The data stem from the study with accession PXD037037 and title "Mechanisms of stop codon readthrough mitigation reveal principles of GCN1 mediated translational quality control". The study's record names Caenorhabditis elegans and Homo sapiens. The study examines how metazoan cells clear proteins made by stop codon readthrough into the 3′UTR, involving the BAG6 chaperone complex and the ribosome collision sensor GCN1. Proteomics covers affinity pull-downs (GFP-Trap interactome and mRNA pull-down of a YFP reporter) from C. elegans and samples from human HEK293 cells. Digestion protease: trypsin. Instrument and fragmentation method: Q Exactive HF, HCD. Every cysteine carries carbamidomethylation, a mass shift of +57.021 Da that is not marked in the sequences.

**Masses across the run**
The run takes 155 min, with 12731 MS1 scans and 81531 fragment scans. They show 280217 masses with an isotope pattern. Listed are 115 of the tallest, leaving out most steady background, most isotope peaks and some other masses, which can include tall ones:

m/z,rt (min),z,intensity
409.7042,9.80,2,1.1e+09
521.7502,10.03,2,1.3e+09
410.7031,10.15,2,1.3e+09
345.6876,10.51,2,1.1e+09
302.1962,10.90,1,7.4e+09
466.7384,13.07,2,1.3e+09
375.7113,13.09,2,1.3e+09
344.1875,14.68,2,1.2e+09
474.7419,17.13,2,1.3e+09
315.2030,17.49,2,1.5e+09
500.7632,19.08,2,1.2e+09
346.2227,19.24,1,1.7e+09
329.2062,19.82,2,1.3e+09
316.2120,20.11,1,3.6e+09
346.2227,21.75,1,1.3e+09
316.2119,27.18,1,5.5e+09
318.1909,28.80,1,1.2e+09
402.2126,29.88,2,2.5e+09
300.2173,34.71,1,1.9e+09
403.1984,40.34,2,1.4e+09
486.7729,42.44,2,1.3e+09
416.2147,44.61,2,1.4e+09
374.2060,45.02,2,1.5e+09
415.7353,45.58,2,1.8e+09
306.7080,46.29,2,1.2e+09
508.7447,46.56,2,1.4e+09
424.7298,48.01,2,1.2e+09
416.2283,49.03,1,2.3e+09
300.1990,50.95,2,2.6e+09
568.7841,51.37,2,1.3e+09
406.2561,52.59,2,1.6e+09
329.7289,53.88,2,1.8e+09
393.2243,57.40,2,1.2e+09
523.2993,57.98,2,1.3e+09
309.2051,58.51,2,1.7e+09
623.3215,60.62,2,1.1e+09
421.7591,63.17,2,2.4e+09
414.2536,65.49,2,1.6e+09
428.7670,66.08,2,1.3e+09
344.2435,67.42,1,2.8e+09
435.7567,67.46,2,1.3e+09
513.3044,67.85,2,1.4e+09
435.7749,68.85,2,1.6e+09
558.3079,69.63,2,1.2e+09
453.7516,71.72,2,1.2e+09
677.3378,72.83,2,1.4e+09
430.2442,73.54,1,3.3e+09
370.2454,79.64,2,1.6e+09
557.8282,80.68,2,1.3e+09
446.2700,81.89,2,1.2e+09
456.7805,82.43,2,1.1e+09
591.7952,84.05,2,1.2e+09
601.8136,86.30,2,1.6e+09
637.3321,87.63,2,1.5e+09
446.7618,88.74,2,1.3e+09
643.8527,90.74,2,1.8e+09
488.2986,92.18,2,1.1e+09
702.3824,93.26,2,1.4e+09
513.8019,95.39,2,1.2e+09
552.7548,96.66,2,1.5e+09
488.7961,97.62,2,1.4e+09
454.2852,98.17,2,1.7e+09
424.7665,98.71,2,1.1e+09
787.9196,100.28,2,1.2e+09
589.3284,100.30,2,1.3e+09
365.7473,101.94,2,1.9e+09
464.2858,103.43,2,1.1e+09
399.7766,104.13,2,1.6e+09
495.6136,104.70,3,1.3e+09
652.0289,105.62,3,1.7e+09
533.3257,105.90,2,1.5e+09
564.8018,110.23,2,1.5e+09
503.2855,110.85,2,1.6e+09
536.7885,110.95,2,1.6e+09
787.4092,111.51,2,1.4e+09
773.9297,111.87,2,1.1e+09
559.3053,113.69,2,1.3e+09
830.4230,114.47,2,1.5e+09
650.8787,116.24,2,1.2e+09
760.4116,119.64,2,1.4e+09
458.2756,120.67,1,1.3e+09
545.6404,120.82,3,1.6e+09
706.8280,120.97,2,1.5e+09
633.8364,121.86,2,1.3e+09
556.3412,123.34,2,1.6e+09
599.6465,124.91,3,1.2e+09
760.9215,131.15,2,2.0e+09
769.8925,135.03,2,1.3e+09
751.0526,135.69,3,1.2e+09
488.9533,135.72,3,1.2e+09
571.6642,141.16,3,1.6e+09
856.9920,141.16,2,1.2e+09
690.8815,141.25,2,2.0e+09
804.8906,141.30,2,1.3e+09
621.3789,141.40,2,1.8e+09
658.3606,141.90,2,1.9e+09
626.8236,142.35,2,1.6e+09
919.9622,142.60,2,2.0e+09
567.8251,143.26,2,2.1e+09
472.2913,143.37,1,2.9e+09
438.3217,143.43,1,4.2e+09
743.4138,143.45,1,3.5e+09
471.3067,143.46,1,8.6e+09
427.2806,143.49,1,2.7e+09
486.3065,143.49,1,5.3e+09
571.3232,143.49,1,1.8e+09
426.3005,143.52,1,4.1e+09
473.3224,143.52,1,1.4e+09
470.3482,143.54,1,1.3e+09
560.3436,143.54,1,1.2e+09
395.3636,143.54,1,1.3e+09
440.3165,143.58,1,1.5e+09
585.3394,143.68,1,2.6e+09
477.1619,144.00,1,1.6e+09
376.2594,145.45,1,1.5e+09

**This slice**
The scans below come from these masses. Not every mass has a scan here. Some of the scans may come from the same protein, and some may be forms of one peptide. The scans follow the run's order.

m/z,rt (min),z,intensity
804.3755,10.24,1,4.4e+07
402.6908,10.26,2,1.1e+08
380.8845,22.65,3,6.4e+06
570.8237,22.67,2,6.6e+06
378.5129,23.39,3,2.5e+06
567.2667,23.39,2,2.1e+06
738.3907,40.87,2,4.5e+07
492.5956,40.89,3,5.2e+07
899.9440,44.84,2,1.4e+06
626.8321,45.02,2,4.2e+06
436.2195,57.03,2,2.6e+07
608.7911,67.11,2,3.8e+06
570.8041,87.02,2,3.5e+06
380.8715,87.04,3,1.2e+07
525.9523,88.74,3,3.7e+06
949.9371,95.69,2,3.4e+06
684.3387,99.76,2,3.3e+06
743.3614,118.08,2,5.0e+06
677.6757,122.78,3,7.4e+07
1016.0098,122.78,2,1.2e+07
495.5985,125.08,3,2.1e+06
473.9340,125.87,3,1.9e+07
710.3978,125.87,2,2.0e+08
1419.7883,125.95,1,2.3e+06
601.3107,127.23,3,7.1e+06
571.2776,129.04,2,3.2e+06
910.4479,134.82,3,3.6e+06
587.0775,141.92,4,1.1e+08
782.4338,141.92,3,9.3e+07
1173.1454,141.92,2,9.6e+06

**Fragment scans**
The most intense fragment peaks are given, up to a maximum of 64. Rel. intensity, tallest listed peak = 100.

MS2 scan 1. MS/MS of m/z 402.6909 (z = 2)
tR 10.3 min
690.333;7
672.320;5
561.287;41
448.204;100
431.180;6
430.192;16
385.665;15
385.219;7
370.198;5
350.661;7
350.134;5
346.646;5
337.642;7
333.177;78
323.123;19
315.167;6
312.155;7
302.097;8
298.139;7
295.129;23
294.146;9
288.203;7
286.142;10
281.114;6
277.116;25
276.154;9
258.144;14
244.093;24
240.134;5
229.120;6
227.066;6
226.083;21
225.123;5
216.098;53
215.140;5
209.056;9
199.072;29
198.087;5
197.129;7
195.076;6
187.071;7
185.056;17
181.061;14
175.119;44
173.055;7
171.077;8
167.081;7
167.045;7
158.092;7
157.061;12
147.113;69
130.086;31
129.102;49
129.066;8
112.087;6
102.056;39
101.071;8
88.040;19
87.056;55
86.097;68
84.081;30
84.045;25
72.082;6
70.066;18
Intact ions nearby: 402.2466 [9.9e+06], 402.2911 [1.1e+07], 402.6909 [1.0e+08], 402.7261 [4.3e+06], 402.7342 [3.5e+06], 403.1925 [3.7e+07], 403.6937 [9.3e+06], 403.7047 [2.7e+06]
Fragment ions:
- y1+, 147.11
- y2+, 276.15
- y3+, 333.18
- y4+, 448.20
- y5+, 561.29
- y6+, 690.33
- b2+, 244.09
- y1-H2O+, 129.10
- y1-NH3+, 130.09
- y2-H2O+, 258.14
- y3-H2O+, 315.17
- y4-H2O+, 430.19
- y4-NH3+, 431.18
- y6-H2O+, 672.32
- b2-H2O+, 226.08
- b2-NH3+, 227.07
- a1+, 87.06
- a2+, 216.10
- internal-DG, 173.06
- internal-GE, 187.07
- internal-ID, 229.12
- internal-IDG, 286.14
- internal-DGE, 302.10
- imm. E-H2O, 84.05
- imm. K-NH3, 84.08
- imm. L/I, 86.10
- imm. D, 88.04
- imm. E, 102.06
Suggested sequence: NEIDGEK (confidence 98%)
Protein: Peptidase M24 domain-containing protein (CELE_W08E12.7, Q9N5B3)

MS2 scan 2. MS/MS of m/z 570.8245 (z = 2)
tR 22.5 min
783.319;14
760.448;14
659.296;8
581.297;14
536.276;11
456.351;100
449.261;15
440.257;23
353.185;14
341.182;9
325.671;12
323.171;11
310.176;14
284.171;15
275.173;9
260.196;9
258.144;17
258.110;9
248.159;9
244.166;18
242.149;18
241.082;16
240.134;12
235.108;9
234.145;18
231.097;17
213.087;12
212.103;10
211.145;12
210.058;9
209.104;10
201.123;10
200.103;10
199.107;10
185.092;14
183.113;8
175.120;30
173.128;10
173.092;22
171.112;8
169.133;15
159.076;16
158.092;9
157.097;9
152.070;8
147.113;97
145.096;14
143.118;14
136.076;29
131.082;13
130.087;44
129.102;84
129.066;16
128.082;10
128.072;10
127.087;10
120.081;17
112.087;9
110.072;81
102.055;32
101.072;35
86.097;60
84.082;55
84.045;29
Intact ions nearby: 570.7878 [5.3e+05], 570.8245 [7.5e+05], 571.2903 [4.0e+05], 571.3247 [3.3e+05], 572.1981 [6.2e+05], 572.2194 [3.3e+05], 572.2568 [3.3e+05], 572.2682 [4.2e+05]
Fragment ions:
- y1+, 147.11
- y2+, 234.15
- y8+, 760.45
- y9++, 449.26
- b2+, 173.09
- y1-H2O+, 129.10
- y1-NH3+, 130.09
- y9-H2O++, 440.26
- a2+, 145.10
- imm. K-NH3, 84.08
- imm. H, 110.07
Suggested sequence: TAAHTVVVGASK (confidence 99%)
Protein: Peptidase M24 domain-containing protein (CELE_W08E12.7, Q9N5B3)

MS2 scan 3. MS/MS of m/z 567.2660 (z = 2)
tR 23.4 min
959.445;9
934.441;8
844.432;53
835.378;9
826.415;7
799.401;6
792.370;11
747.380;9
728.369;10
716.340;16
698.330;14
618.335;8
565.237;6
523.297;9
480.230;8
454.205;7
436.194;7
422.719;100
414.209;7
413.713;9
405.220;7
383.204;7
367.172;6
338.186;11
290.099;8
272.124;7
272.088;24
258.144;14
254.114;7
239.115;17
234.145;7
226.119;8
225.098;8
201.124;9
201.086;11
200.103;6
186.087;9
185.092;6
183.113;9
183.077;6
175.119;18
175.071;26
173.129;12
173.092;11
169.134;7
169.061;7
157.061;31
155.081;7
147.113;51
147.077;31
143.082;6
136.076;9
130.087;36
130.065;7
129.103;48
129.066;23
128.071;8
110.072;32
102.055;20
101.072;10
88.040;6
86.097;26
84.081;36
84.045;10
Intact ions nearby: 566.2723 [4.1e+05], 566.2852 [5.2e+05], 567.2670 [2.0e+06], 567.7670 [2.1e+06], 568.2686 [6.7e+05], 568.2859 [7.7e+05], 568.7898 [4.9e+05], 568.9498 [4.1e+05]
Fragment ions:
- y1+, 147.11
- y4+, 618.34
- y5+, 747.38
- y6+, 844.43
- y6++, 422.72
- y7++, 480.23
- b2+, 175.07
- b3+, 290.10
- y1-H2O+, 129.10
- y1-NH3+, 130.09
- y2-H2O+, 258.14
- y6-H2O+, 826.42
- y6-H2O++, 413.71
- y6-NH3++, 414.21
- b2-H2O+, 157.06
- b3-H2O+, 272.09
- a2+, 147.08
- internal-PER, 383.20
- internal-PERWE, 698.33
- imm. E-H2O, 84.05
- imm. K-NH3, 84.08
- imm. D, 88.04
- imm. E, 102.06
Suggested sequence: SSDPERWEK (confidence 99%)
Protein: DnaJ homolog subfamily C member 2 (dnj-11, Q94216)

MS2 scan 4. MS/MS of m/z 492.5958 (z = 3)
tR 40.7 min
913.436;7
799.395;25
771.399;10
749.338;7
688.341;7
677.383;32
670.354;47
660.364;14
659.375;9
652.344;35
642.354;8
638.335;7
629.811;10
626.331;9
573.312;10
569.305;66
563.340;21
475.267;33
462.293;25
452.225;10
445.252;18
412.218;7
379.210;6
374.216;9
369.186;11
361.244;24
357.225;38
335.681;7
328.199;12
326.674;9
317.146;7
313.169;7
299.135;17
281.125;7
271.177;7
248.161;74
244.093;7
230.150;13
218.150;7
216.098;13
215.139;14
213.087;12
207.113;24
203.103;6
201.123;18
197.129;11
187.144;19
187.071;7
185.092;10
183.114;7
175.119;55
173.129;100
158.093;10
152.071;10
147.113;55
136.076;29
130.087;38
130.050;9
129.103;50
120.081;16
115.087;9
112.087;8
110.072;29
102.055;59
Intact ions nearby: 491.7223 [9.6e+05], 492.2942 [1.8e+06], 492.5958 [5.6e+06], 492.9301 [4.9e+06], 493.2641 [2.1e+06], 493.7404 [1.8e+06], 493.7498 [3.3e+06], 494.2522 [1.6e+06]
Fragment ions:
- y1+, 147.11
- y2+, 248.16
- y3+, 361.24
- y4+, 462.29
- y5+, 563.34
- y6+, 677.38
- y11++, 638.34
- b2+, 201.12
- b3+, 357.23
- b5+, 569.31
- b6+, 670.35
- b6++, 335.68
- b7+, 799.40
- b8+, 913.44
- y1-H2O+, 129.10
- y1-NH3+, 130.09
- y2-H2O+, 230.15
- y6-H2O+, 659.38
- y6-NH3+, 660.36
- b2-H2O+, 183.11
- b6-H2O+, 652.34
- b6-H2O++, 326.67
- a2+, 173.13
- a6+, 642.35
- a7+, 771.40
- internal-PD-CO, 185.09
- internal-TI-CO, 187.14
- internal-TI-H2O, 197.13
- internal-TT, 203.10
- internal-PD, 213.09
- internal-TI, 215.14
- internal-NT, 216.10
- internal-EN, 244.09
- internal-NTT-H2O, 299.14
- internal-NTT, 317.15
- internal-RPD, 369.19
- imm. E, 102.06
- imm. R-NH3, 112.09
Suggested sequence: SLRPDTENTTITK (confidence 99%)
Protein: Peptidase M24 domain-containing protein (CELE_W08E12.7, Q9N5B3)

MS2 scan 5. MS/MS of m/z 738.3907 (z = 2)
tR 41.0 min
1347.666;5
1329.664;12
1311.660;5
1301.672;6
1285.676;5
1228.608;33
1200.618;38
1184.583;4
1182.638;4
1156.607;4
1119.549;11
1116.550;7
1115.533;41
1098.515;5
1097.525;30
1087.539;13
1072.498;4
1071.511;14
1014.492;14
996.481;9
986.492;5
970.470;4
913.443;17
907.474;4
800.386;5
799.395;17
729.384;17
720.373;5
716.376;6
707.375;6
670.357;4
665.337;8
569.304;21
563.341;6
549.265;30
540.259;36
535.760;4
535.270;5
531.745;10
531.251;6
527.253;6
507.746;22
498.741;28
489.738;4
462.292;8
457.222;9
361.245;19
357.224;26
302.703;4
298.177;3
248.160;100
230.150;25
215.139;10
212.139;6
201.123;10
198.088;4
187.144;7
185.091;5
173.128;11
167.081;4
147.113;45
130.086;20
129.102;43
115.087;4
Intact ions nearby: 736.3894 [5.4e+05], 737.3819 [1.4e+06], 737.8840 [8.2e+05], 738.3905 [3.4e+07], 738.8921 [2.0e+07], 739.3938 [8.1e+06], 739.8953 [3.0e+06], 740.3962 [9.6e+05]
The same neutral mass as scan 4, at another charge and at about the same time. Shared peaks include that scan's b6+, b7+, b8+, y1+, y2+, y3+, y4+ and y5+.
Fragment ions:
- y1+, 147.11
- y2+, 248.16
- y3+, 361.25
- y4+, 462.29
- y5+, 563.34
- y8+, 907.47
- y10+, 1119.55
- b2+, 201.12
- b3+, 357.22
- b5+, 569.30
- b6+, 670.36
- b7+, 799.40
- b8+, 913.44
- b8++, 457.22
- b9+, 1014.49
- b9++, 507.75
- b10+, 1115.53
- b11+, 1228.61
- b12+, 1329.66
- b12++, 665.34
- y1-H2O+, 129.10
- y1-NH3+, 130.09
- y2-H2O+, 230.15
- b9-H2O+, 996.48
- b9-H2O++, 498.74
- b10-H2O+, 1097.53
- b10-NH3+, 1098.52
- b10-H2O++, 549.27
- b12-H2O+, 1311.66
- a2+, 173.13
- a9+, 986.49
- a10+, 1087.54
- a11+, 1200.62
- a12+, 1301.67
- precursor-H2O++, 729.38
- internal-TI-CO, 187.14
- internal-TI, 215.14
Suggested sequence: SLRPDTENTTITK (confidence 99%)
Protein: Peptidase M24 domain-containing protein (CELE_W08E12.7, Q9N5B3)

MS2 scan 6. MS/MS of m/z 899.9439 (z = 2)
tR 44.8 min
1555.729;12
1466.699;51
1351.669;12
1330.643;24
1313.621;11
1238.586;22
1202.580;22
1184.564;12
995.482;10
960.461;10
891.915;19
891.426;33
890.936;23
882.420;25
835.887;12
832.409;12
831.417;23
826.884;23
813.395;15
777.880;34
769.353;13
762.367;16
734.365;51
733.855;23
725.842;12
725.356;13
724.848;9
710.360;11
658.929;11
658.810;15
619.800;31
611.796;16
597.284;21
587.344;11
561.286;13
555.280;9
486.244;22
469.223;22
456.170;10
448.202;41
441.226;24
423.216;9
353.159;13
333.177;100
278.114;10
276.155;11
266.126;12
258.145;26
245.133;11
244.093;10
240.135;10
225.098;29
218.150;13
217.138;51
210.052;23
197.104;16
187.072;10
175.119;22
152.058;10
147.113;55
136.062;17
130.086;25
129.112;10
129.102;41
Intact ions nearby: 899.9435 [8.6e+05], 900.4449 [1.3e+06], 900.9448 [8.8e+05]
Against scan 1, the neutral mass is about 994.51 Da heavier. Recurring here: scan 1's y1+, y2+, y3+, y4+ and y5+. Shifted by that mass: scan 1's b2+ to 1238.59 (b10+ here).
Fragment ions:
- y1+, 147.11
- y2+, 276.16
- y3+, 333.18
- y4+, 448.20
- y5+, 561.29
- y8+, 960.46
- y10+, 1202.58
- y11+, 1330.64
- y12++, 734.37
- y13++, 777.88
- b2+, 245.13
- b4+, 469.22
- b5+, 597.28
- b6+, 710.36
- b9++, 555.28
- b10+, 1238.59
- b10++, 619.80
- b11+, 1351.67
- b12+, 1466.70
- b12++, 733.86
- b13++, 762.37
- b14++, 826.88
- y1-H2O+, 129.10
- y1-NH3+, 130.09
- y2-H2O+, 258.15
- y11-NH3+, 1313.62
- y12-NH3++, 725.84
- y13-NH3++, 769.35
- b12-H2O++, 724.85
- b12-NH3++, 725.36
- a2+, 217.14
- a4+, 441.23
- precursor-H2O++, 890.94
- precursor-NH3++, 891.43
- internal-GE, 187.07
- internal-SH-CO, 197.10
- internal-SH, 225.10
- internal-NE, 244.09
- internal-HQ, 266.13
- imm. R, 129.11
Suggested sequence: MLSHQLERNEIDGEK (confidence 99%)
Protein: Peptidase M24 domain-containing protein (CELE_W08E12.7, Q9N5B3)

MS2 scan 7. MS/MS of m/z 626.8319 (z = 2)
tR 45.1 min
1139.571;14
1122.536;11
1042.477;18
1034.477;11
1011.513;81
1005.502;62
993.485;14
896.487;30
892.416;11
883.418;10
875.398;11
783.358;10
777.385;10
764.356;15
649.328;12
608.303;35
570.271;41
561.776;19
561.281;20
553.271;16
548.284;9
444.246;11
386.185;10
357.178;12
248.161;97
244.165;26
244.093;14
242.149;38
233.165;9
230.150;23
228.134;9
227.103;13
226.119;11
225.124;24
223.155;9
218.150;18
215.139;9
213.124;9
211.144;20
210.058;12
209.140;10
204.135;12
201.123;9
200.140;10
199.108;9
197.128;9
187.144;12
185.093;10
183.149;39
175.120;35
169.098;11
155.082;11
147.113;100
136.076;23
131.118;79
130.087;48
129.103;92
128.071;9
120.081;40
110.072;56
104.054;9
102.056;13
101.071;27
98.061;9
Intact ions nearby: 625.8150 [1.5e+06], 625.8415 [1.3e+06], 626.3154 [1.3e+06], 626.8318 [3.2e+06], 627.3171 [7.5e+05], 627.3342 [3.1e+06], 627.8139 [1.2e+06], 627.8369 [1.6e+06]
Fragment ions:
- y1+, 147.11
- y2+, 248.16
- y7+, 896.49
- y8+, 1011.51
- y9+, 1139.57
- b2+, 242.15
- b3+, 357.18
- b6+, 777.39
- b8+, 1005.50
- y1-H2O+, 129.10
- y1-NH3+, 130.09
- y2-H2O+, 230.15
- y9-NH3+, 1122.54
- y9-H2O++, 561.28
- y9-NH3++, 561.78
- b2-NH3+, 225.12
- internal-QD, 244.09
- internal-YRLD, 548.28
- imm. Q, 101.07
- imm. Y, 136.08
Suggested sequence: LQDTYRLDTK (confidence 99%)
Protein: Prolyl 4-hydroxylase subunit alpha-1 (dpy-18, Q10576)

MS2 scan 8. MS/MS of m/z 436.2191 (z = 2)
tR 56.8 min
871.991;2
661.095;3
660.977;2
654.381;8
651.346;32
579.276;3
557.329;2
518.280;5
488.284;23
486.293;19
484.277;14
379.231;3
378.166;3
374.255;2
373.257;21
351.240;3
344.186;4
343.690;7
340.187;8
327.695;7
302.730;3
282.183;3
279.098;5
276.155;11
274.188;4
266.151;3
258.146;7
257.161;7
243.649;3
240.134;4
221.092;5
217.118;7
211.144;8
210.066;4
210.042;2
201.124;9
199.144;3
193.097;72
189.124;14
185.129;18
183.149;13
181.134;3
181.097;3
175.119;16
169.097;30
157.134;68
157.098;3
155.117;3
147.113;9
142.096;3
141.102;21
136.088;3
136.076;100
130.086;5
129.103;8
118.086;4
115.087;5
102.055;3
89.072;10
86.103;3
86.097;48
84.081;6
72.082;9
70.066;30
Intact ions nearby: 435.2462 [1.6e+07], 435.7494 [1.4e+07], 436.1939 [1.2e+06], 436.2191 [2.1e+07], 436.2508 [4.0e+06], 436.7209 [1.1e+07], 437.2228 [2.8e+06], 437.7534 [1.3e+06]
Fragment ions:
- y1+, 175.12
- y2+, 274.19
- y3+, 373.26
- y4+, 488.28
- y5+, 651.35
- b2+, 221.09
- y2-NH3+, 257.16
- a2+, 193.10
- internal-YDV, 378.17
- imm. V, 72.08
- imm. Y, 136.08
Suggested sequence: GYYDVVR (confidence 98%)
Protein: Uncharacterized protein K12H4.5 (K12H4.5, P34526)

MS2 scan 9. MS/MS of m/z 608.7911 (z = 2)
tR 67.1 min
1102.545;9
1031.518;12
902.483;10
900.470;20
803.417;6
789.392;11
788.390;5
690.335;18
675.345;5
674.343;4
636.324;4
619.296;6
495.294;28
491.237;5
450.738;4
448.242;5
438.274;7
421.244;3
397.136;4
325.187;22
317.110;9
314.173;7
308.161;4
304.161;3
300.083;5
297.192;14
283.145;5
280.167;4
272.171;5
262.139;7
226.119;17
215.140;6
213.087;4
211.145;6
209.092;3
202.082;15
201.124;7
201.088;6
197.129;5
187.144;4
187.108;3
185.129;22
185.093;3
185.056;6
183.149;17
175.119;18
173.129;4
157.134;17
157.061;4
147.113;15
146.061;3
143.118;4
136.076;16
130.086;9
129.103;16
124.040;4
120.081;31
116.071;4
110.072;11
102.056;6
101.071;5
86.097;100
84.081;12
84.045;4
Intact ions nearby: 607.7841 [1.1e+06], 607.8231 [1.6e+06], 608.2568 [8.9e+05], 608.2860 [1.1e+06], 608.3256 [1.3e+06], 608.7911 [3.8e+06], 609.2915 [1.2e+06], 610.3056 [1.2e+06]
Fragment ions:
- y1+, 175.12
- y3+, 491.24
- y4+, 619.30
- y5+, 690.34
- y6+, 803.42
- y7+, 900.47
- y7++, 450.74
- b2+, 202.08
- b3+, 317.11
- b2-NH3+, 185.06
- b3-NH3+, 300.08
- b4-NH3+, 397.14
- imm. Q-NH3, 84.05
- imm. L/I, 86.10
- imm. Q, 101.07
Suggested sequence: SNDPIAQNW[Oxidation]R (confidence 75%)
Protein: Uncharacterized protein K12H4.5 (K12H4.5, P34526), if the peptide is right

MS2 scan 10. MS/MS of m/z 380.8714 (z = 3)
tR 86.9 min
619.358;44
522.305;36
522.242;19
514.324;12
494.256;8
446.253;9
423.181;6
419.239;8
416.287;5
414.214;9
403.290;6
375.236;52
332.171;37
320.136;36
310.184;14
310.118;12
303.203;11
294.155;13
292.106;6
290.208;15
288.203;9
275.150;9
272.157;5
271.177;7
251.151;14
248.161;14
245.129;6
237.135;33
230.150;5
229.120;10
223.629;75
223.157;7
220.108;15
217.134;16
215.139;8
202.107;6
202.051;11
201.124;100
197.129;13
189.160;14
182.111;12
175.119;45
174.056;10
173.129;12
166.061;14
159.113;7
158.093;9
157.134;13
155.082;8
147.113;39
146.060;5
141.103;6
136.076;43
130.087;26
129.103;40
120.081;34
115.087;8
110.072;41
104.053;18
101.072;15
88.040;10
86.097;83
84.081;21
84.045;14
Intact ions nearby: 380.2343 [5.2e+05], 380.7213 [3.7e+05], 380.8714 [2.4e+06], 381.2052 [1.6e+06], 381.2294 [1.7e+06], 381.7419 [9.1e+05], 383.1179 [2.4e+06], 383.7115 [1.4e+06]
Fragment ions:
- y1+, 175.12
- y2+, 288.20
- y3+, 375.24
- y4+, 522.31
- y5+, 619.36
- y5++, 310.18
- b2+, 237.14
- b3+, 294.16
- y1-NH3+, 158.09
- y2-NH3+, 271.18
- internal-HGPM, 423.18
- imm. L/I, 86.10
- imm. M, 104.05
- imm. H, 110.07
- imm. F, 120.08
Suggested sequence: VHGPMPFSLR (confidence 99%)
Protein: Peptidase M24 domain-containing protein (CELE_W08E12.7, Q9N5B3)

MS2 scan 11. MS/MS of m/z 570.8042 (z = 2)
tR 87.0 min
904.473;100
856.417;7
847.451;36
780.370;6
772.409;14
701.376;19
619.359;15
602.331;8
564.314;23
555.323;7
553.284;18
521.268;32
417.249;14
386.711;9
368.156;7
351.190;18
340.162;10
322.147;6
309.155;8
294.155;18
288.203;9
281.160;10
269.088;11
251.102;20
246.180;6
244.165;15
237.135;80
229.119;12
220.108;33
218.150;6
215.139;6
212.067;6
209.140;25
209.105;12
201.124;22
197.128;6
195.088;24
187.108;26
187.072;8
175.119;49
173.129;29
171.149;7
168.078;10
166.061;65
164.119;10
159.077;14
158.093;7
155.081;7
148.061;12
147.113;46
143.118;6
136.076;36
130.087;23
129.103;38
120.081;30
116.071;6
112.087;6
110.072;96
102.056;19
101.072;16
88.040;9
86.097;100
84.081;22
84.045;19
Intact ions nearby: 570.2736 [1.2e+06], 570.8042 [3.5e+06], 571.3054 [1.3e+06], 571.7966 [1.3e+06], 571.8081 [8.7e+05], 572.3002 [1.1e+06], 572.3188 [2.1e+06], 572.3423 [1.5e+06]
The same neutral mass as scan 10, at another charge and at about the same time. Shared peaks include scan 10's b2+, b3+, y1+, y2+ and y5+.
Fragment ions:
- y1+, 175.12
- y2+, 288.20
- y5+, 619.36
- y7+, 847.45
- y8+, 904.47
- y9++, 521.27
- b2+, 237.14
- b3+, 294.16
- y1-NH3+, 158.09
- y5-NH3+, 602.33
- a2+, 209.14
- internal-GP, 155.08
- internal-SL-CO, 173.13
- internal-HG, 195.09
- internal-SL, 201.12
- imm. L/I, 86.10
- imm. H, 110.07
- imm. R-NH3, 112.09
- imm. F, 120.08
Suggested sequence: VHGPMPFSLR (confidence 99%)
Protein: Peptidase M24 domain-containing protein (CELE_W08E12.7, Q9N5B3)

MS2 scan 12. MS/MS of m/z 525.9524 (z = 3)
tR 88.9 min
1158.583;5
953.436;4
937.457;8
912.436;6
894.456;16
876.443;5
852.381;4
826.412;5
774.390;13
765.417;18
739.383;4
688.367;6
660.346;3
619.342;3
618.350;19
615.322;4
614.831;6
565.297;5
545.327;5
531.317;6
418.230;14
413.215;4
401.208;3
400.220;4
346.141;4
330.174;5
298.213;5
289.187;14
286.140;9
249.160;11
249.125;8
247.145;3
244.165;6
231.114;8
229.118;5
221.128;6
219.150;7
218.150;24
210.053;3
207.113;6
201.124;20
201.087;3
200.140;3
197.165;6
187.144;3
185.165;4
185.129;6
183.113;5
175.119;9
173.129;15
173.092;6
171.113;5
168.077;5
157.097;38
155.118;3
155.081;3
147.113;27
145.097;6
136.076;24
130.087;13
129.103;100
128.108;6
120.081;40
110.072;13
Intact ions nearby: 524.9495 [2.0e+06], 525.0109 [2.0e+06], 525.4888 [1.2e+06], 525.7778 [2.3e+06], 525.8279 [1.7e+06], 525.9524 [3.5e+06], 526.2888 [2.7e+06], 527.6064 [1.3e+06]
Fragment ions:
- y1+, 147.11
- y2+, 218.15
- y10++, 565.30
- y11++, 614.83
- y12++, 688.37
- b2+, 201.12
- y1-H2O+, 129.10
- y1-NH3+, 130.09
- y2-H2O+, 200.14
- b2-H2O+, 183.11
- a2+, 173.13
- imm. F, 120.08
Suggested sequence: VTFVVERPDSIDAK (confidence 90%)
Protein: PDZ domain-containing protein (smz-2, O02063)

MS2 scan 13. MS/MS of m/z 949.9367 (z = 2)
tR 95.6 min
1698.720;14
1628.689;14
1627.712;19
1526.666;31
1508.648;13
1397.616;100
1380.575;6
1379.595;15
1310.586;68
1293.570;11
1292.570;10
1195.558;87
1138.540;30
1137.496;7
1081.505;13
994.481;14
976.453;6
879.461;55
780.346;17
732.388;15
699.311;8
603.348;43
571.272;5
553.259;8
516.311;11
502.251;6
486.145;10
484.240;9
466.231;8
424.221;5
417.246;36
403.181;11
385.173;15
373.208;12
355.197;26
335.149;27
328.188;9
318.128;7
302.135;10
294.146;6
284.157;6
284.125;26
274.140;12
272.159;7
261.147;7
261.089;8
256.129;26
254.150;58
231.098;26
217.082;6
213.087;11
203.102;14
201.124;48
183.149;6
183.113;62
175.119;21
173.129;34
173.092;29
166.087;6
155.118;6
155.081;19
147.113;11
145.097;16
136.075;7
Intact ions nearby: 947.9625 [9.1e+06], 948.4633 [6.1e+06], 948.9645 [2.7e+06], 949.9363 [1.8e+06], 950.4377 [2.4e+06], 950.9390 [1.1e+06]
Fragment ions:
- y2+, 261.15
- y3+, 417.25
- y4+, 516.31
- y5+, 603.35
- y6+, 732.39
- y7+, 879.46
- y8+, 994.48
- y9+, 1081.51
- y10+, 1138.54
- y11+, 1195.56
- y12+, 1310.59
- y13+, 1397.62
- y13++, 699.31
- y14+, 1526.67
- y15+, 1627.71
- y16+, 1698.72
- b2+, 201.12
- b3+, 272.16
- b4+, 373.21
- b5+, 502.25
- y12-H2O+, 1292.57
- y12-NH3+, 1293.57
- y13-H2O+, 1379.60
- y13-NH3+, 1380.58
- y14-H2O+, 1508.65
- b2-H2O+, 183.11
- b3-H2O+, 254.15
- b4-H2O+, 355.20
- b5-H2O+, 484.24
- b6-H2O+, 571.27
- a2+, 173.13
- internal-TA-CO, 145.10
- internal-TA-H2O, 155.08
- internal-TA, 173.09
- internal-TE-CO, 203.10
- internal-TE-H2O, 213.09
- internal-ES, 217.08
- internal-TE, 231.10
- internal-TAT-H2O, 256.13
- internal-TAT, 274.14
- internal-ATE-H2O, 284.13
- internal-ATE, 302.14
- internal-TES, 318.13
- internal-TATE, 403.18
Suggested sequence: VTATESN[Deamidated]GGSDFESVRIE (confidence 99%)
Protein: Cystatin domain-containing protein (pugs-8, O18156)

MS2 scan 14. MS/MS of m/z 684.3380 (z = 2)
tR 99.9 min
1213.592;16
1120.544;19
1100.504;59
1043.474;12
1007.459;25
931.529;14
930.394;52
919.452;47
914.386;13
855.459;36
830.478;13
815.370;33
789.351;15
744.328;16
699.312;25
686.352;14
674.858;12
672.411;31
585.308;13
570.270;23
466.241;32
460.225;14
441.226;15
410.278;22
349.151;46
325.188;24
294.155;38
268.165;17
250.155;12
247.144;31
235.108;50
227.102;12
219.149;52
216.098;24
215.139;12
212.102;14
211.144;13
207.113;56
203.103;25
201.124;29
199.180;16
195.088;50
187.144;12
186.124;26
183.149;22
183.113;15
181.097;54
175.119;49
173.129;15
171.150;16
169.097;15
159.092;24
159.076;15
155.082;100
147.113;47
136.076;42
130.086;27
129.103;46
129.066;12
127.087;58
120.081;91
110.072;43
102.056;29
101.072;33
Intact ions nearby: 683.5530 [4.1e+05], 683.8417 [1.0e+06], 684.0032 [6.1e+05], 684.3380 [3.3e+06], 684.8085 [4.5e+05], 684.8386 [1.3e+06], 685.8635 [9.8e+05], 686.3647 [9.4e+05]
Fragment ions:
- y1+, 175.12
- y3+, 466.24
- y5+, 744.33
- y6+, 815.37
- y7+, 930.39
- y8+, 1043.47
- y9+, 1100.50
- y10+, 1213.59
- b2+, 155.08
- b3+, 268.17
- b4+, 325.19
- b3-H2O+, 250.16
- a2+, 127.09
- imm. Q, 101.07
- imm. Y, 136.08
Suggested sequence: GPLGIDAYDQYR (confidence 99%)
Protein: VWFA domain-containing protein (ints-6, B7WN63)

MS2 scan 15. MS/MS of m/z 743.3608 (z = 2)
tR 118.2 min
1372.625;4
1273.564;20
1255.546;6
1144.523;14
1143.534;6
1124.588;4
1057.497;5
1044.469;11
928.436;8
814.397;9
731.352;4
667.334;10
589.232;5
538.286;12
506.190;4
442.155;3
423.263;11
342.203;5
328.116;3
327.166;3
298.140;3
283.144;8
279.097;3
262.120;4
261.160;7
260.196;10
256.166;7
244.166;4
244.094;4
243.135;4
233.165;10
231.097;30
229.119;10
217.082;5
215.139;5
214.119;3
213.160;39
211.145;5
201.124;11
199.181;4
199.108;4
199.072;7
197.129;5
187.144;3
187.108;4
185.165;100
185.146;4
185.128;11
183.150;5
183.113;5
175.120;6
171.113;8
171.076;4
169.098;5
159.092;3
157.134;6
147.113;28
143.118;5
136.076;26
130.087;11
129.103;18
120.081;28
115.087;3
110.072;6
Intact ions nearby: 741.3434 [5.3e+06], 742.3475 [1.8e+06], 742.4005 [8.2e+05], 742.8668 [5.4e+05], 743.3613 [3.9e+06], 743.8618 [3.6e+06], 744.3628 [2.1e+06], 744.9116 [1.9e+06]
Fragment ions:
- y1+, 147.11
- y2+, 260.20
- y3+, 423.26
- y4+, 538.29
- y5+, 667.33
- y6+, 814.40
- y7+, 928.44
- y8+, 1057.50
- y9+, 1144.52
- y10+, 1273.56
- y11+, 1372.63
- b2+, 213.16
- b3+, 342.20
- y1-H2O+, 129.10
- y1-NH3+, 130.09
- y10-H2O+, 1255.55
- a2+, 185.17
- internal-ES-H2O, 199.07
- internal-VE-CO, 201.12
- internal-ES, 217.08
- internal-VE, 229.12
- internal-EN, 244.09
- internal-NF, 262.12
- internal-DY, 279.10
- internal-NFED, 506.19
- imm. F, 120.08
- imm. Y, 136.08
Suggested sequence: LVESENFEDYLK (confidence 99%)
Protein: Fatty acid-binding protein homolog 5 (lbp-5, O01814)

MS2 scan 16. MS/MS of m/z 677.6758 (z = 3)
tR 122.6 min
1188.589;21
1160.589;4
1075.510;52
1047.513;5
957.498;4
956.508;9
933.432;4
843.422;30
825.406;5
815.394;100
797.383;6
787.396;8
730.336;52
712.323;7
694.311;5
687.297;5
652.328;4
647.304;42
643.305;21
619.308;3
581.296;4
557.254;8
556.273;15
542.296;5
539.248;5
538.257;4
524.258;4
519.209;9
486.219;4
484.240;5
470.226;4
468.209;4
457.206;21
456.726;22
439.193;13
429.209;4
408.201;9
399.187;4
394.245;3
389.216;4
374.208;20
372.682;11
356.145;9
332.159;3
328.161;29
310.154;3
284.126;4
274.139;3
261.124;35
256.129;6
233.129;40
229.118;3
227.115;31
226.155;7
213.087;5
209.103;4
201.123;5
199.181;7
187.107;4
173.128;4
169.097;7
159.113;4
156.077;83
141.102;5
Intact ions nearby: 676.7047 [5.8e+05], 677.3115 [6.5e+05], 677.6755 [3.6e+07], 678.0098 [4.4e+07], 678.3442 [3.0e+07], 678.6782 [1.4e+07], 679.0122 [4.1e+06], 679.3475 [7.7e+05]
Fragment ions:
- y1+, 156.08
- y2+, 227.12
- y3+, 328.16
- y4+, 457.21
- y5+, 556.27
- y6+, 643.31
- y7+, 730.34
- y8+, 843.42
- y9+, 956.51
- b2+, 226.16
- b4+, 484.24
- b5+, 647.30
- b6++, 372.68
- b7+, 815.39
- b7++, 408.20
- b8++, 456.73
- b9+, 1075.51
- b9++, 538.26
- b10+, 1188.59
- y2-H2O+, 209.10
- y3-H2O+, 310.15
- y4-H2O+, 439.19
- y7-H2O+, 712.32
- y8-H2O+, 825.41
- b3-H2O++, 169.10
- b7-H2O+, 797.38
- a5+, 619.31
- a7+, 787.40
- a9+, 1047.51
- internal-SV-CO, 159.11
- internal-LS-CO, 173.13
- internal-SV, 187.11
- internal-LS, 201.12
- internal-VE, 229.12
- internal-YP-CO, 233.13
- internal-SSV-H2O, 256.13
- internal-YP, 261.12
- internal-SSV, 274.14
- internal-YPA, 332.16
- internal-PEE, 356.15
- internal-PYL, 374.21
- internal-PEEY, 519.21
- internal-PAPYL, 542.30
- internal-PEEYPA, 687.30
Suggested sequence: KPEEYPAPYLLSSVETAH (confidence 99%)
Protein: Uncharacterized protein K12H4.5 (K12H4.5, P34526)

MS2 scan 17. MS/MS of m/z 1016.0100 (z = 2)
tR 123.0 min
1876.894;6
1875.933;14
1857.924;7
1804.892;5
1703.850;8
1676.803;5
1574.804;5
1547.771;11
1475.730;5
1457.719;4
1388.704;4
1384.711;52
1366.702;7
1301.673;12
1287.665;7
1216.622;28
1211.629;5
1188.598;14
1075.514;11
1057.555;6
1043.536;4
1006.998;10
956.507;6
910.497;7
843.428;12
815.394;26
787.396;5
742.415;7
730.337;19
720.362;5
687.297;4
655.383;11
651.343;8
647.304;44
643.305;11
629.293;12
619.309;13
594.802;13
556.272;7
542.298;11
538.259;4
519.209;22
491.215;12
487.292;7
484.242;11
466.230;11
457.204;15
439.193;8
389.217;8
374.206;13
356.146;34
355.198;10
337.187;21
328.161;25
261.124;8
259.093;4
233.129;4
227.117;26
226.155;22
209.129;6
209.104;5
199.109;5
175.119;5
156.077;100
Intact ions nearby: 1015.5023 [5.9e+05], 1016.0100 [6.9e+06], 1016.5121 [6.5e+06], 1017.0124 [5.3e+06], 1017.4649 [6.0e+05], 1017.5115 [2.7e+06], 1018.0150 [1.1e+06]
Same neutral mass as scan 16, at another charge and at about the same time. Shared peaks include scan 16's y2+, y3+, y4+, y5+, y6+, y7+, y8+ and y9+.
Fragment ions:
- y1+, 156.08
- y2+, 227.12
- y3+, 328.16
- y4+, 457.20
- y5+, 556.27
- y6+, 643.31
- y7+, 730.34
- y8+, 843.43
- y9+, 956.51
- y11+, 1216.62
- y12+, 1287.67
- y13+, 1384.71
- y14+, 1547.77
- y15+, 1676.80
- b2+, 226.16
- b3+, 355.20
- b4+, 484.24
- b5+, 647.30
- b7+, 815.39
- b9+, 1075.51
- b9++, 538.26
- b10+, 1188.60
- b10++, 594.80
- b11+, 1301.67
- b11++, 651.34
- b12+, 1388.70
- b13+, 1475.73
- b14+, 1574.80
- b15+, 1703.85
- b16+, 1804.89
- b17+, 1875.93
- y2-H2O+, 209.10
- y4-H2O+, 439.19
- y13-H2O+, 1366.70
- b2-NH3+, 209.13
- b3-H2O+, 337.19
- b4-H2O+, 466.23
- b5-H2O+, 629.29
- b13-H2O+, 1457.72
- b17-H2O+, 1857.92
- a5+, 619.31
- a7+, 787.40
- precursor-H2O++, 1007.00
- internal-YP-CO, 233.13
- internal-EE, 259.09
- internal-YP, 261.12
- internal-PEE, 356.15
- internal-PYL, 374.21
- internal-PYLL, 487.29
- internal-PEEY, 519.21
- internal-PAPYL, 542.30
- internal-PAPYLL, 655.38
- internal-PEEYPA, 687.30
Suggested sequence: KPEEYPAPYLLSSVETAH (confidence 98%)
Protein: Uncharacterized protein K12H4.5 (K12H4.5, P34526)

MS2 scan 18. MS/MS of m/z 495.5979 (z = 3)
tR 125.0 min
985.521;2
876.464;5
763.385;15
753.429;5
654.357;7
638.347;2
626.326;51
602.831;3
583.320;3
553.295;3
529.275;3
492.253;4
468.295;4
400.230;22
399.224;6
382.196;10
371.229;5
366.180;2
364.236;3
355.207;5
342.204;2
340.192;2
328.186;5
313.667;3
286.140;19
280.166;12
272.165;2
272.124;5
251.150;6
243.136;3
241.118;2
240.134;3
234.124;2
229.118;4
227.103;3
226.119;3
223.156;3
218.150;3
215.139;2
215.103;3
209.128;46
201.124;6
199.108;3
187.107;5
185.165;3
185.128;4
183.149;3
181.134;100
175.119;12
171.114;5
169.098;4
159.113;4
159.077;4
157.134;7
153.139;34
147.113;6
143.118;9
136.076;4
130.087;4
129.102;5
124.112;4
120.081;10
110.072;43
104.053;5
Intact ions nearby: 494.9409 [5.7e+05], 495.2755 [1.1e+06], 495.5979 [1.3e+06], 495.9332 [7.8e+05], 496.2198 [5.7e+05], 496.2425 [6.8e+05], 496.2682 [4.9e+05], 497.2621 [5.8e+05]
Fragment ions:
- y1+, 147.11
- y2+, 218.15
- y3+, 355.21
- y4+, 468.30
- y5+, 583.32
- y6+, 654.36
- y7+, 753.43
- y9+, 985.52
- b2+, 187.11
- b4+, 371.23
- y1-H2O+, 129.10
- y1-NH3+, 130.09
- y2-NH3+, 201.12
- b2-H2O+, 169.10
- b3-H2O+, 240.13
- a2+, 159.11
- imm. M, 104.05
- imm. H, 110.07
Suggested sequence: VSALETMVADLHAK (confidence 99%)
Protein: ZZ-type domain-containing protein (sqst-1, Q22436)

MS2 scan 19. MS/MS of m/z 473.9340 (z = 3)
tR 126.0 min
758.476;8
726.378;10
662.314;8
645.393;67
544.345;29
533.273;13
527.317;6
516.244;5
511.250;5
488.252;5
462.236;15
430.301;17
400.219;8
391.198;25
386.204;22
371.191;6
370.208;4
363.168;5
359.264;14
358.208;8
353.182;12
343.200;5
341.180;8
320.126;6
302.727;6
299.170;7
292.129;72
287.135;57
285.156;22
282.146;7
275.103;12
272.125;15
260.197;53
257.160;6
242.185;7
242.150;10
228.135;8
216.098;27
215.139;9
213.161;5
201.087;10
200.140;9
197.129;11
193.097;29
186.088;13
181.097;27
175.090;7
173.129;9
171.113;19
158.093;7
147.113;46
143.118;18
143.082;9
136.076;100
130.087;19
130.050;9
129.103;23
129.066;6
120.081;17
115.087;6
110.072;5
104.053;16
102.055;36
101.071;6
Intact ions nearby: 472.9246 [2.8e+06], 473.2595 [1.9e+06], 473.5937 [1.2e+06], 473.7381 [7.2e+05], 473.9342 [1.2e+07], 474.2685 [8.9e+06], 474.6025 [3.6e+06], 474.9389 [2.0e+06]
Fragment ions:
- y1+, 147.11
- y2+, 260.20
- y3+, 359.26
- y4+, 430.30
- y5+, 544.35
- y6+, 645.39
- y7+, 758.48
- b2+, 292.13
- b3+, 391.20
- b4+, 462.24
- b5+, 533.27
- b6+, 662.31
- y1-H2O+, 129.10
- y1-NH3+, 130.09
- y2-H2O+, 242.19
- y5-NH3+, 527.32
- b2-NH3+, 275.10
- b5-NH3+, 516.24
- internal-AA-CO, 115.09
- internal-AA, 143.08
- internal-VA-CO, 143.12
- internal-NA-CO, 158.09
- internal-VA, 171.11
- internal-NA, 186.09
- internal-IT-H2O, 197.13
- internal-QV-CO, 200.14
- internal-AE, 201.09
- internal-VL, 213.16
- internal-IT, 215.14
- internal-TN, 216.10
- internal-QV, 228.14
- internal-VAA, 242.15
- internal-AAE, 272.13
- internal-NAV, 285.16
- internal-TNA, 287.14
- internal-QVA, 299.17
- internal-QVAA, 370.21
- internal-VAAE, 371.19
- internal-TNAV, 386.20
- internal-ITNA, 400.22
- imm. Q, 101.07
- imm. E, 102.06
- imm. Y, 136.08
Suggested sequence: YQVAAEITNAVLK (confidence 99%)
Protein: Peptidase M24 domain-containing protein (CELE_W08E12.7, Q9N5B3)

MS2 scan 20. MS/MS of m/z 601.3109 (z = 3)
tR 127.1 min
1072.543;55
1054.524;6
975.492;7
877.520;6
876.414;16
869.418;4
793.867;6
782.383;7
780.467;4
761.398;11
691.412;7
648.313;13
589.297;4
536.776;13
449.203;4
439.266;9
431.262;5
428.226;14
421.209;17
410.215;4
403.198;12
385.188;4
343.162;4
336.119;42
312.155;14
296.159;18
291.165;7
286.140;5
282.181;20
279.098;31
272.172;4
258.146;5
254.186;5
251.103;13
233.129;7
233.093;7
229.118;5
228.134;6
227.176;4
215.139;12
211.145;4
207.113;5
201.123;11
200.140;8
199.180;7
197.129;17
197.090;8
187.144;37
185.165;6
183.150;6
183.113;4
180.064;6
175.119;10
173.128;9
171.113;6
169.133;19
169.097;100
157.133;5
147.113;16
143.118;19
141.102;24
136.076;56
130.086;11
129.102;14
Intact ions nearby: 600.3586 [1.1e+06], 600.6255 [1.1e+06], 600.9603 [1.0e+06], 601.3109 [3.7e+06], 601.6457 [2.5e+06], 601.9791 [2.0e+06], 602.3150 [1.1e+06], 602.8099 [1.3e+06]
Fragment ions:
- y1+, 147.11
- y3+, 291.17
- y4+, 428.23
- y6+, 648.31
- y7+, 761.40
- y8+, 876.41
- y9+, 975.49
- y10+, 1072.54
- y10++, 536.78
- b2+, 279.10
- b3+, 336.12
- b4+, 449.20
- y1-H2O+, 129.10
- y1-NH3+, 130.09
- y4-H2O+, 410.22
- y10-H2O+, 1054.52
- a2+, 251.10
- a4+, 421.21
- internal-IPA, 282.18
- internal-N[Deamidated]GI, 286.14
- internal-PVD, 312.16
- imm. Y, 136.08
Suggested sequence: YN[Deamidated]GIPAIPVDIGYHSGK (confidence 98%)
Protein: HIG1 domain-containing protein (CELE_M05D6.5, Q21524)

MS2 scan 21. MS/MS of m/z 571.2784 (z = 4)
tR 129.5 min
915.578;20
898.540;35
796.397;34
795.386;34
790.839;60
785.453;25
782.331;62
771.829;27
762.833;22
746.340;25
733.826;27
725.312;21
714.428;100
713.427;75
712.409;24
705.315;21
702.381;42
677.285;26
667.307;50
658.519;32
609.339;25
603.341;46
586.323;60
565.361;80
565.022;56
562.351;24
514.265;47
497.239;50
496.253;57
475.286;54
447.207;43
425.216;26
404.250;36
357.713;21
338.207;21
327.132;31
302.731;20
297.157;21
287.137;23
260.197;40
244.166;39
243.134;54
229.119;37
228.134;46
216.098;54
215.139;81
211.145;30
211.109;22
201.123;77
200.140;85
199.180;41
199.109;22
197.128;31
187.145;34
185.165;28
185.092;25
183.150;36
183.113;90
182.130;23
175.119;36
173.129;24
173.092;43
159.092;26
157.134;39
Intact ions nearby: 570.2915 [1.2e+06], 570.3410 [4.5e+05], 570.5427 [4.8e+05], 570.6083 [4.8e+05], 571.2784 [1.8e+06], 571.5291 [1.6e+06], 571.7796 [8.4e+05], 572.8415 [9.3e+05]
Fragment ions: none made
Suggested sequence: unidentified

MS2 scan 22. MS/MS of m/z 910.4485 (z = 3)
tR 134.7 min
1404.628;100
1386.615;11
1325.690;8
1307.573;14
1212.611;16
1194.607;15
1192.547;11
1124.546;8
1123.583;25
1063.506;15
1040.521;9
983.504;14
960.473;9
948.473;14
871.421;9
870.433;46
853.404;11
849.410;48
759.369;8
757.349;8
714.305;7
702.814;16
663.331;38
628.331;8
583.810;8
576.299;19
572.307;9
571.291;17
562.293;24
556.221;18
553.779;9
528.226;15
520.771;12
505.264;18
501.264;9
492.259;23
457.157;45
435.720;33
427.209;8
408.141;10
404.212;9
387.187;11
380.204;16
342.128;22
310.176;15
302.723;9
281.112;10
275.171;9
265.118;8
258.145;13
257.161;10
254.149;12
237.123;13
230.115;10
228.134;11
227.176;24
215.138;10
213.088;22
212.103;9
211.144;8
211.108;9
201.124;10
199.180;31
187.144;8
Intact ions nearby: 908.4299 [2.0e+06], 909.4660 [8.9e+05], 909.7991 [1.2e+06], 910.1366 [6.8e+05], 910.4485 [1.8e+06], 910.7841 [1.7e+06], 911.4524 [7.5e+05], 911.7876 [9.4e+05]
Fragment ions:
- y2+, 275.17
- y3+, 404.21
- y4+, 505.26
- y5+, 576.30
- y6+, 663.33
- y7+, 849.41
- y8+, 948.47
- y9+, 1063.51
- y10+, 1192.55
- y11+, 1307.57
- y12+, 1404.63
- y12++, 702.81
- y13++, 759.37
- b2+, 211.14
- b6+, 628.33
- b8+, 870.43
- b9+, 983.50
- b10+, 1040.52
- b12+, 1212.61
- b13+, 1325.69
- y2-H2O+, 257.16
- y2-NH3+, 258.15
- y3-NH3+, 387.19
- y12-H2O+, 1386.62
- b8-NH3+, 853.40
- b11-H2O+, 1123.58
- b11-NH3+, 1124.55
- b12-H2O+, 1194.61
- internal-TQ-H2O, 212.10
- internal-PD, 213.09
- internal-TQ, 230.12
- internal-PDE, 342.13
- internal-PDED, 457.16
- internal-PDEDV, 556.22
Suggested sequence: LPSTTQNQLGTALPDEDVWSATEQK (confidence 99%)
Protein: DnaJ homolog subfamily C member 2 (dnj-11, Q94216)

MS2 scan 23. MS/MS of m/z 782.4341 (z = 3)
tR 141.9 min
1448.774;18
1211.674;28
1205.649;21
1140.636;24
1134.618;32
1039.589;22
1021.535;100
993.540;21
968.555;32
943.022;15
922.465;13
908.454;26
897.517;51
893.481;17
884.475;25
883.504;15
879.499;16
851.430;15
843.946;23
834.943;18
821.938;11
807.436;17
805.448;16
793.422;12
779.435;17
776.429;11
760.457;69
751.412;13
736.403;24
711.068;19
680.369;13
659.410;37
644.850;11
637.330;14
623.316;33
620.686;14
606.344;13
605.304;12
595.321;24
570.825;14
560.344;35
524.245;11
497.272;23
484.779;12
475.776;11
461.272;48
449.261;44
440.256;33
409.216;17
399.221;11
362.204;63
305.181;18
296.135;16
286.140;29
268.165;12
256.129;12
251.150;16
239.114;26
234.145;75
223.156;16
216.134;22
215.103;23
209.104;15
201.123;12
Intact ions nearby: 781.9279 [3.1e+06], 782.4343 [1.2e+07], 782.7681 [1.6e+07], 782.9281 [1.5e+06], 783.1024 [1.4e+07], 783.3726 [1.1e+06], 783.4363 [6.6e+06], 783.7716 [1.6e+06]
Compared with scan 2, the neutral mass is about 1204.65 Da heavier. Recurring here: scan 2's y2+, y8+ and y9++.
Fragment ions:
- y2+, 234.15
- y3+, 305.18
- y4+, 362.20
- y5+, 461.27
- y6+, 560.34
- y7+, 659.41
- y8+, 760.46
- y9+, 897.52
- y9++, 449.26
- y10+, 968.56
- y10++, 484.78
- y11+, 1039.59
- y12+, 1140.64
- y12++, 570.83
- y13+, 1211.67
- y13++, 606.34
- y17++, 805.45
- y22+++, 711.07
- b2+, 215.10
- b6+, 623.32
- b7+, 736.40
- b8+, 851.43
- b9+, 908.45
- b10+, 1021.54
- b11+, 1134.62
- b12+, 1205.65
- b15+, 1448.77
- b16++, 793.42
- b17++, 843.95
- b18++, 893.48
- b19++, 943.02
- y2-H2O+, 216.13
- y9-H2O+, 879.50
- y9-H2O++, 440.26
- y10-H2O++, 475.78
- b6-H2O+, 605.30
- b13-H2O++, 644.85
- b14-H2O++, 680.37
- b17-H2O++, 834.94
- b18-H2O++, 884.48
- a6+, 595.32
- a10+, 993.54
- precursor-H2O+++, 776.43
- internal-TV, 201.12
- internal-AH, 209.10
- internal-HI-CO, 223.16
- internal-TH, 239.11
- internal-HI, 251.15
- internal-DLG, 286.14
- internal-GTH, 296.14
- internal-IDGL, 399.22
Suggested sequence: VDLGTHIDGLIATAAHTVVVGASK (confidence 99%)
Protein: Peptidase M24 domain-containing protein (CELE_W08E12.7, Q9N5B3)

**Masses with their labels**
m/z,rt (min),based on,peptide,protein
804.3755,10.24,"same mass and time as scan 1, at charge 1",NEIDGEK,Peptidase M24 domain-containing protein (Q9N5B3)
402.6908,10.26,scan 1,NEIDGEK,Peptidase M24 domain-containing protein (Q9N5B3)
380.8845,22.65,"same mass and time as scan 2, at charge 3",TAAHTVVVGASK,Peptidase M24 domain-containing protein (Q9N5B3)
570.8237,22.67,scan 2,TAAHTVVVGASK,Peptidase M24 domain-containing protein (Q9N5B3)
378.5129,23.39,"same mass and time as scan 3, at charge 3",SSDPERWEK,dnj-11
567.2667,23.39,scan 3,SSDPERWEK,dnj-11
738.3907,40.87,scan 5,SLRPDTENTTITK,Peptidase M24 domain-containing protein (Q9N5B3)
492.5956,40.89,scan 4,SLRPDTENTTITK,Peptidase M24 domain-containing protein (Q9N5B3)
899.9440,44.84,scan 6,MLSHQLERNEIDGEK,Peptidase M24 domain-containing protein (Q9N5B3)
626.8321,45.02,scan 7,LQDTYRLDTK,dpy-18
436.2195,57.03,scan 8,GYYDVVR,K12H4.5
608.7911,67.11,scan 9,SNDPIAQNW[Oxidation]R (uncertain),"K12H4.5, if the peptide is right"
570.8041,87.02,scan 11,VHGPMPFSLR,Peptidase M24 domain-containing protein (Q9N5B3)
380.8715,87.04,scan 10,VHGPMPFSLR,Peptidase M24 domain-containing protein (Q9N5B3)
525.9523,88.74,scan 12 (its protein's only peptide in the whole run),VTFVVERPDSIDAK,smz-2 (rests on one peptide)
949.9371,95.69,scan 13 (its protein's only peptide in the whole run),VTATESN[Deamidated]GGSDFESVRIE,pugs-8 (rests on one peptide)
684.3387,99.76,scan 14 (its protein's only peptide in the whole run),GPLGIDAYDQYR,ints-6 (rests on one peptide)
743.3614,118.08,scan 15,LVESENFEDYLK,lbp-5
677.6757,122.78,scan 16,KPEEYPAPYLLSSVETAH,K12H4.5
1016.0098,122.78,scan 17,KPEEYPAPYLLSSVETAH,K12H4.5
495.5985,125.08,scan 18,VSALETMVADLHAK,sqst-1
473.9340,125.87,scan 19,YQVAAEITNAVLK,Peptidase M24 domain-containing protein (Q9N5B3)
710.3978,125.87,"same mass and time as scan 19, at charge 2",YQVAAEITNAVLK,Peptidase M24 domain-containing protein (Q9N5B3)
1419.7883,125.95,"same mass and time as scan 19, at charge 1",YQVAAEITNAVLK,Peptidase M24 domain-containing protein (Q9N5B3)
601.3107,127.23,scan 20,YN[Deamidated]GIPAIPVDIGYHSGK,HIG1 domain-containing protein (Q21524)
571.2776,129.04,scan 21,unknown,-
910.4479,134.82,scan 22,LPSTTQNQLGTALPDEDVWSATEQK,dnj-11
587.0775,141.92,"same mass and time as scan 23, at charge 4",VDLGTHIDGLIATAAHTVVVGASK,Peptidase M24 domain-containing protein (Q9N5B3)
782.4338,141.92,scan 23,VDLGTHIDGLIATAAHTVVVGASK,Peptidase M24 domain-containing protein (Q9N5B3)
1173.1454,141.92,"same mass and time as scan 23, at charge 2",VDLGTHIDGLIATAAHTVVVGASK,Peptidase M24 domain-containing protein (Q9N5B3)

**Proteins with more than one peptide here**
- Scans 1, 2, 4, 5, 6, 10, 11, 19 and 23: 7 peptides of Peptidase M24 domain-containing protein (CELE_W08E12.7, Q9N5B3). These scans cover residues 32-44, 119-142, 167-179, 196-210 and 283-292 of its 391 residues.
- Scans 3 and 22: 2 peptides of DnaJ homolog subfamily C member 2 (dnj-11, Q94216). These scans cover residues 518-542 and 553-561 of its 589 residues.
- Scans 8, 16 and 17: 2 peptides of Uncharacterized protein K12H4.5 (K12H4.5, P34526). These scans cover residues 63-69 and 80-97 of its 97 residues. Scan 9 may belong here too.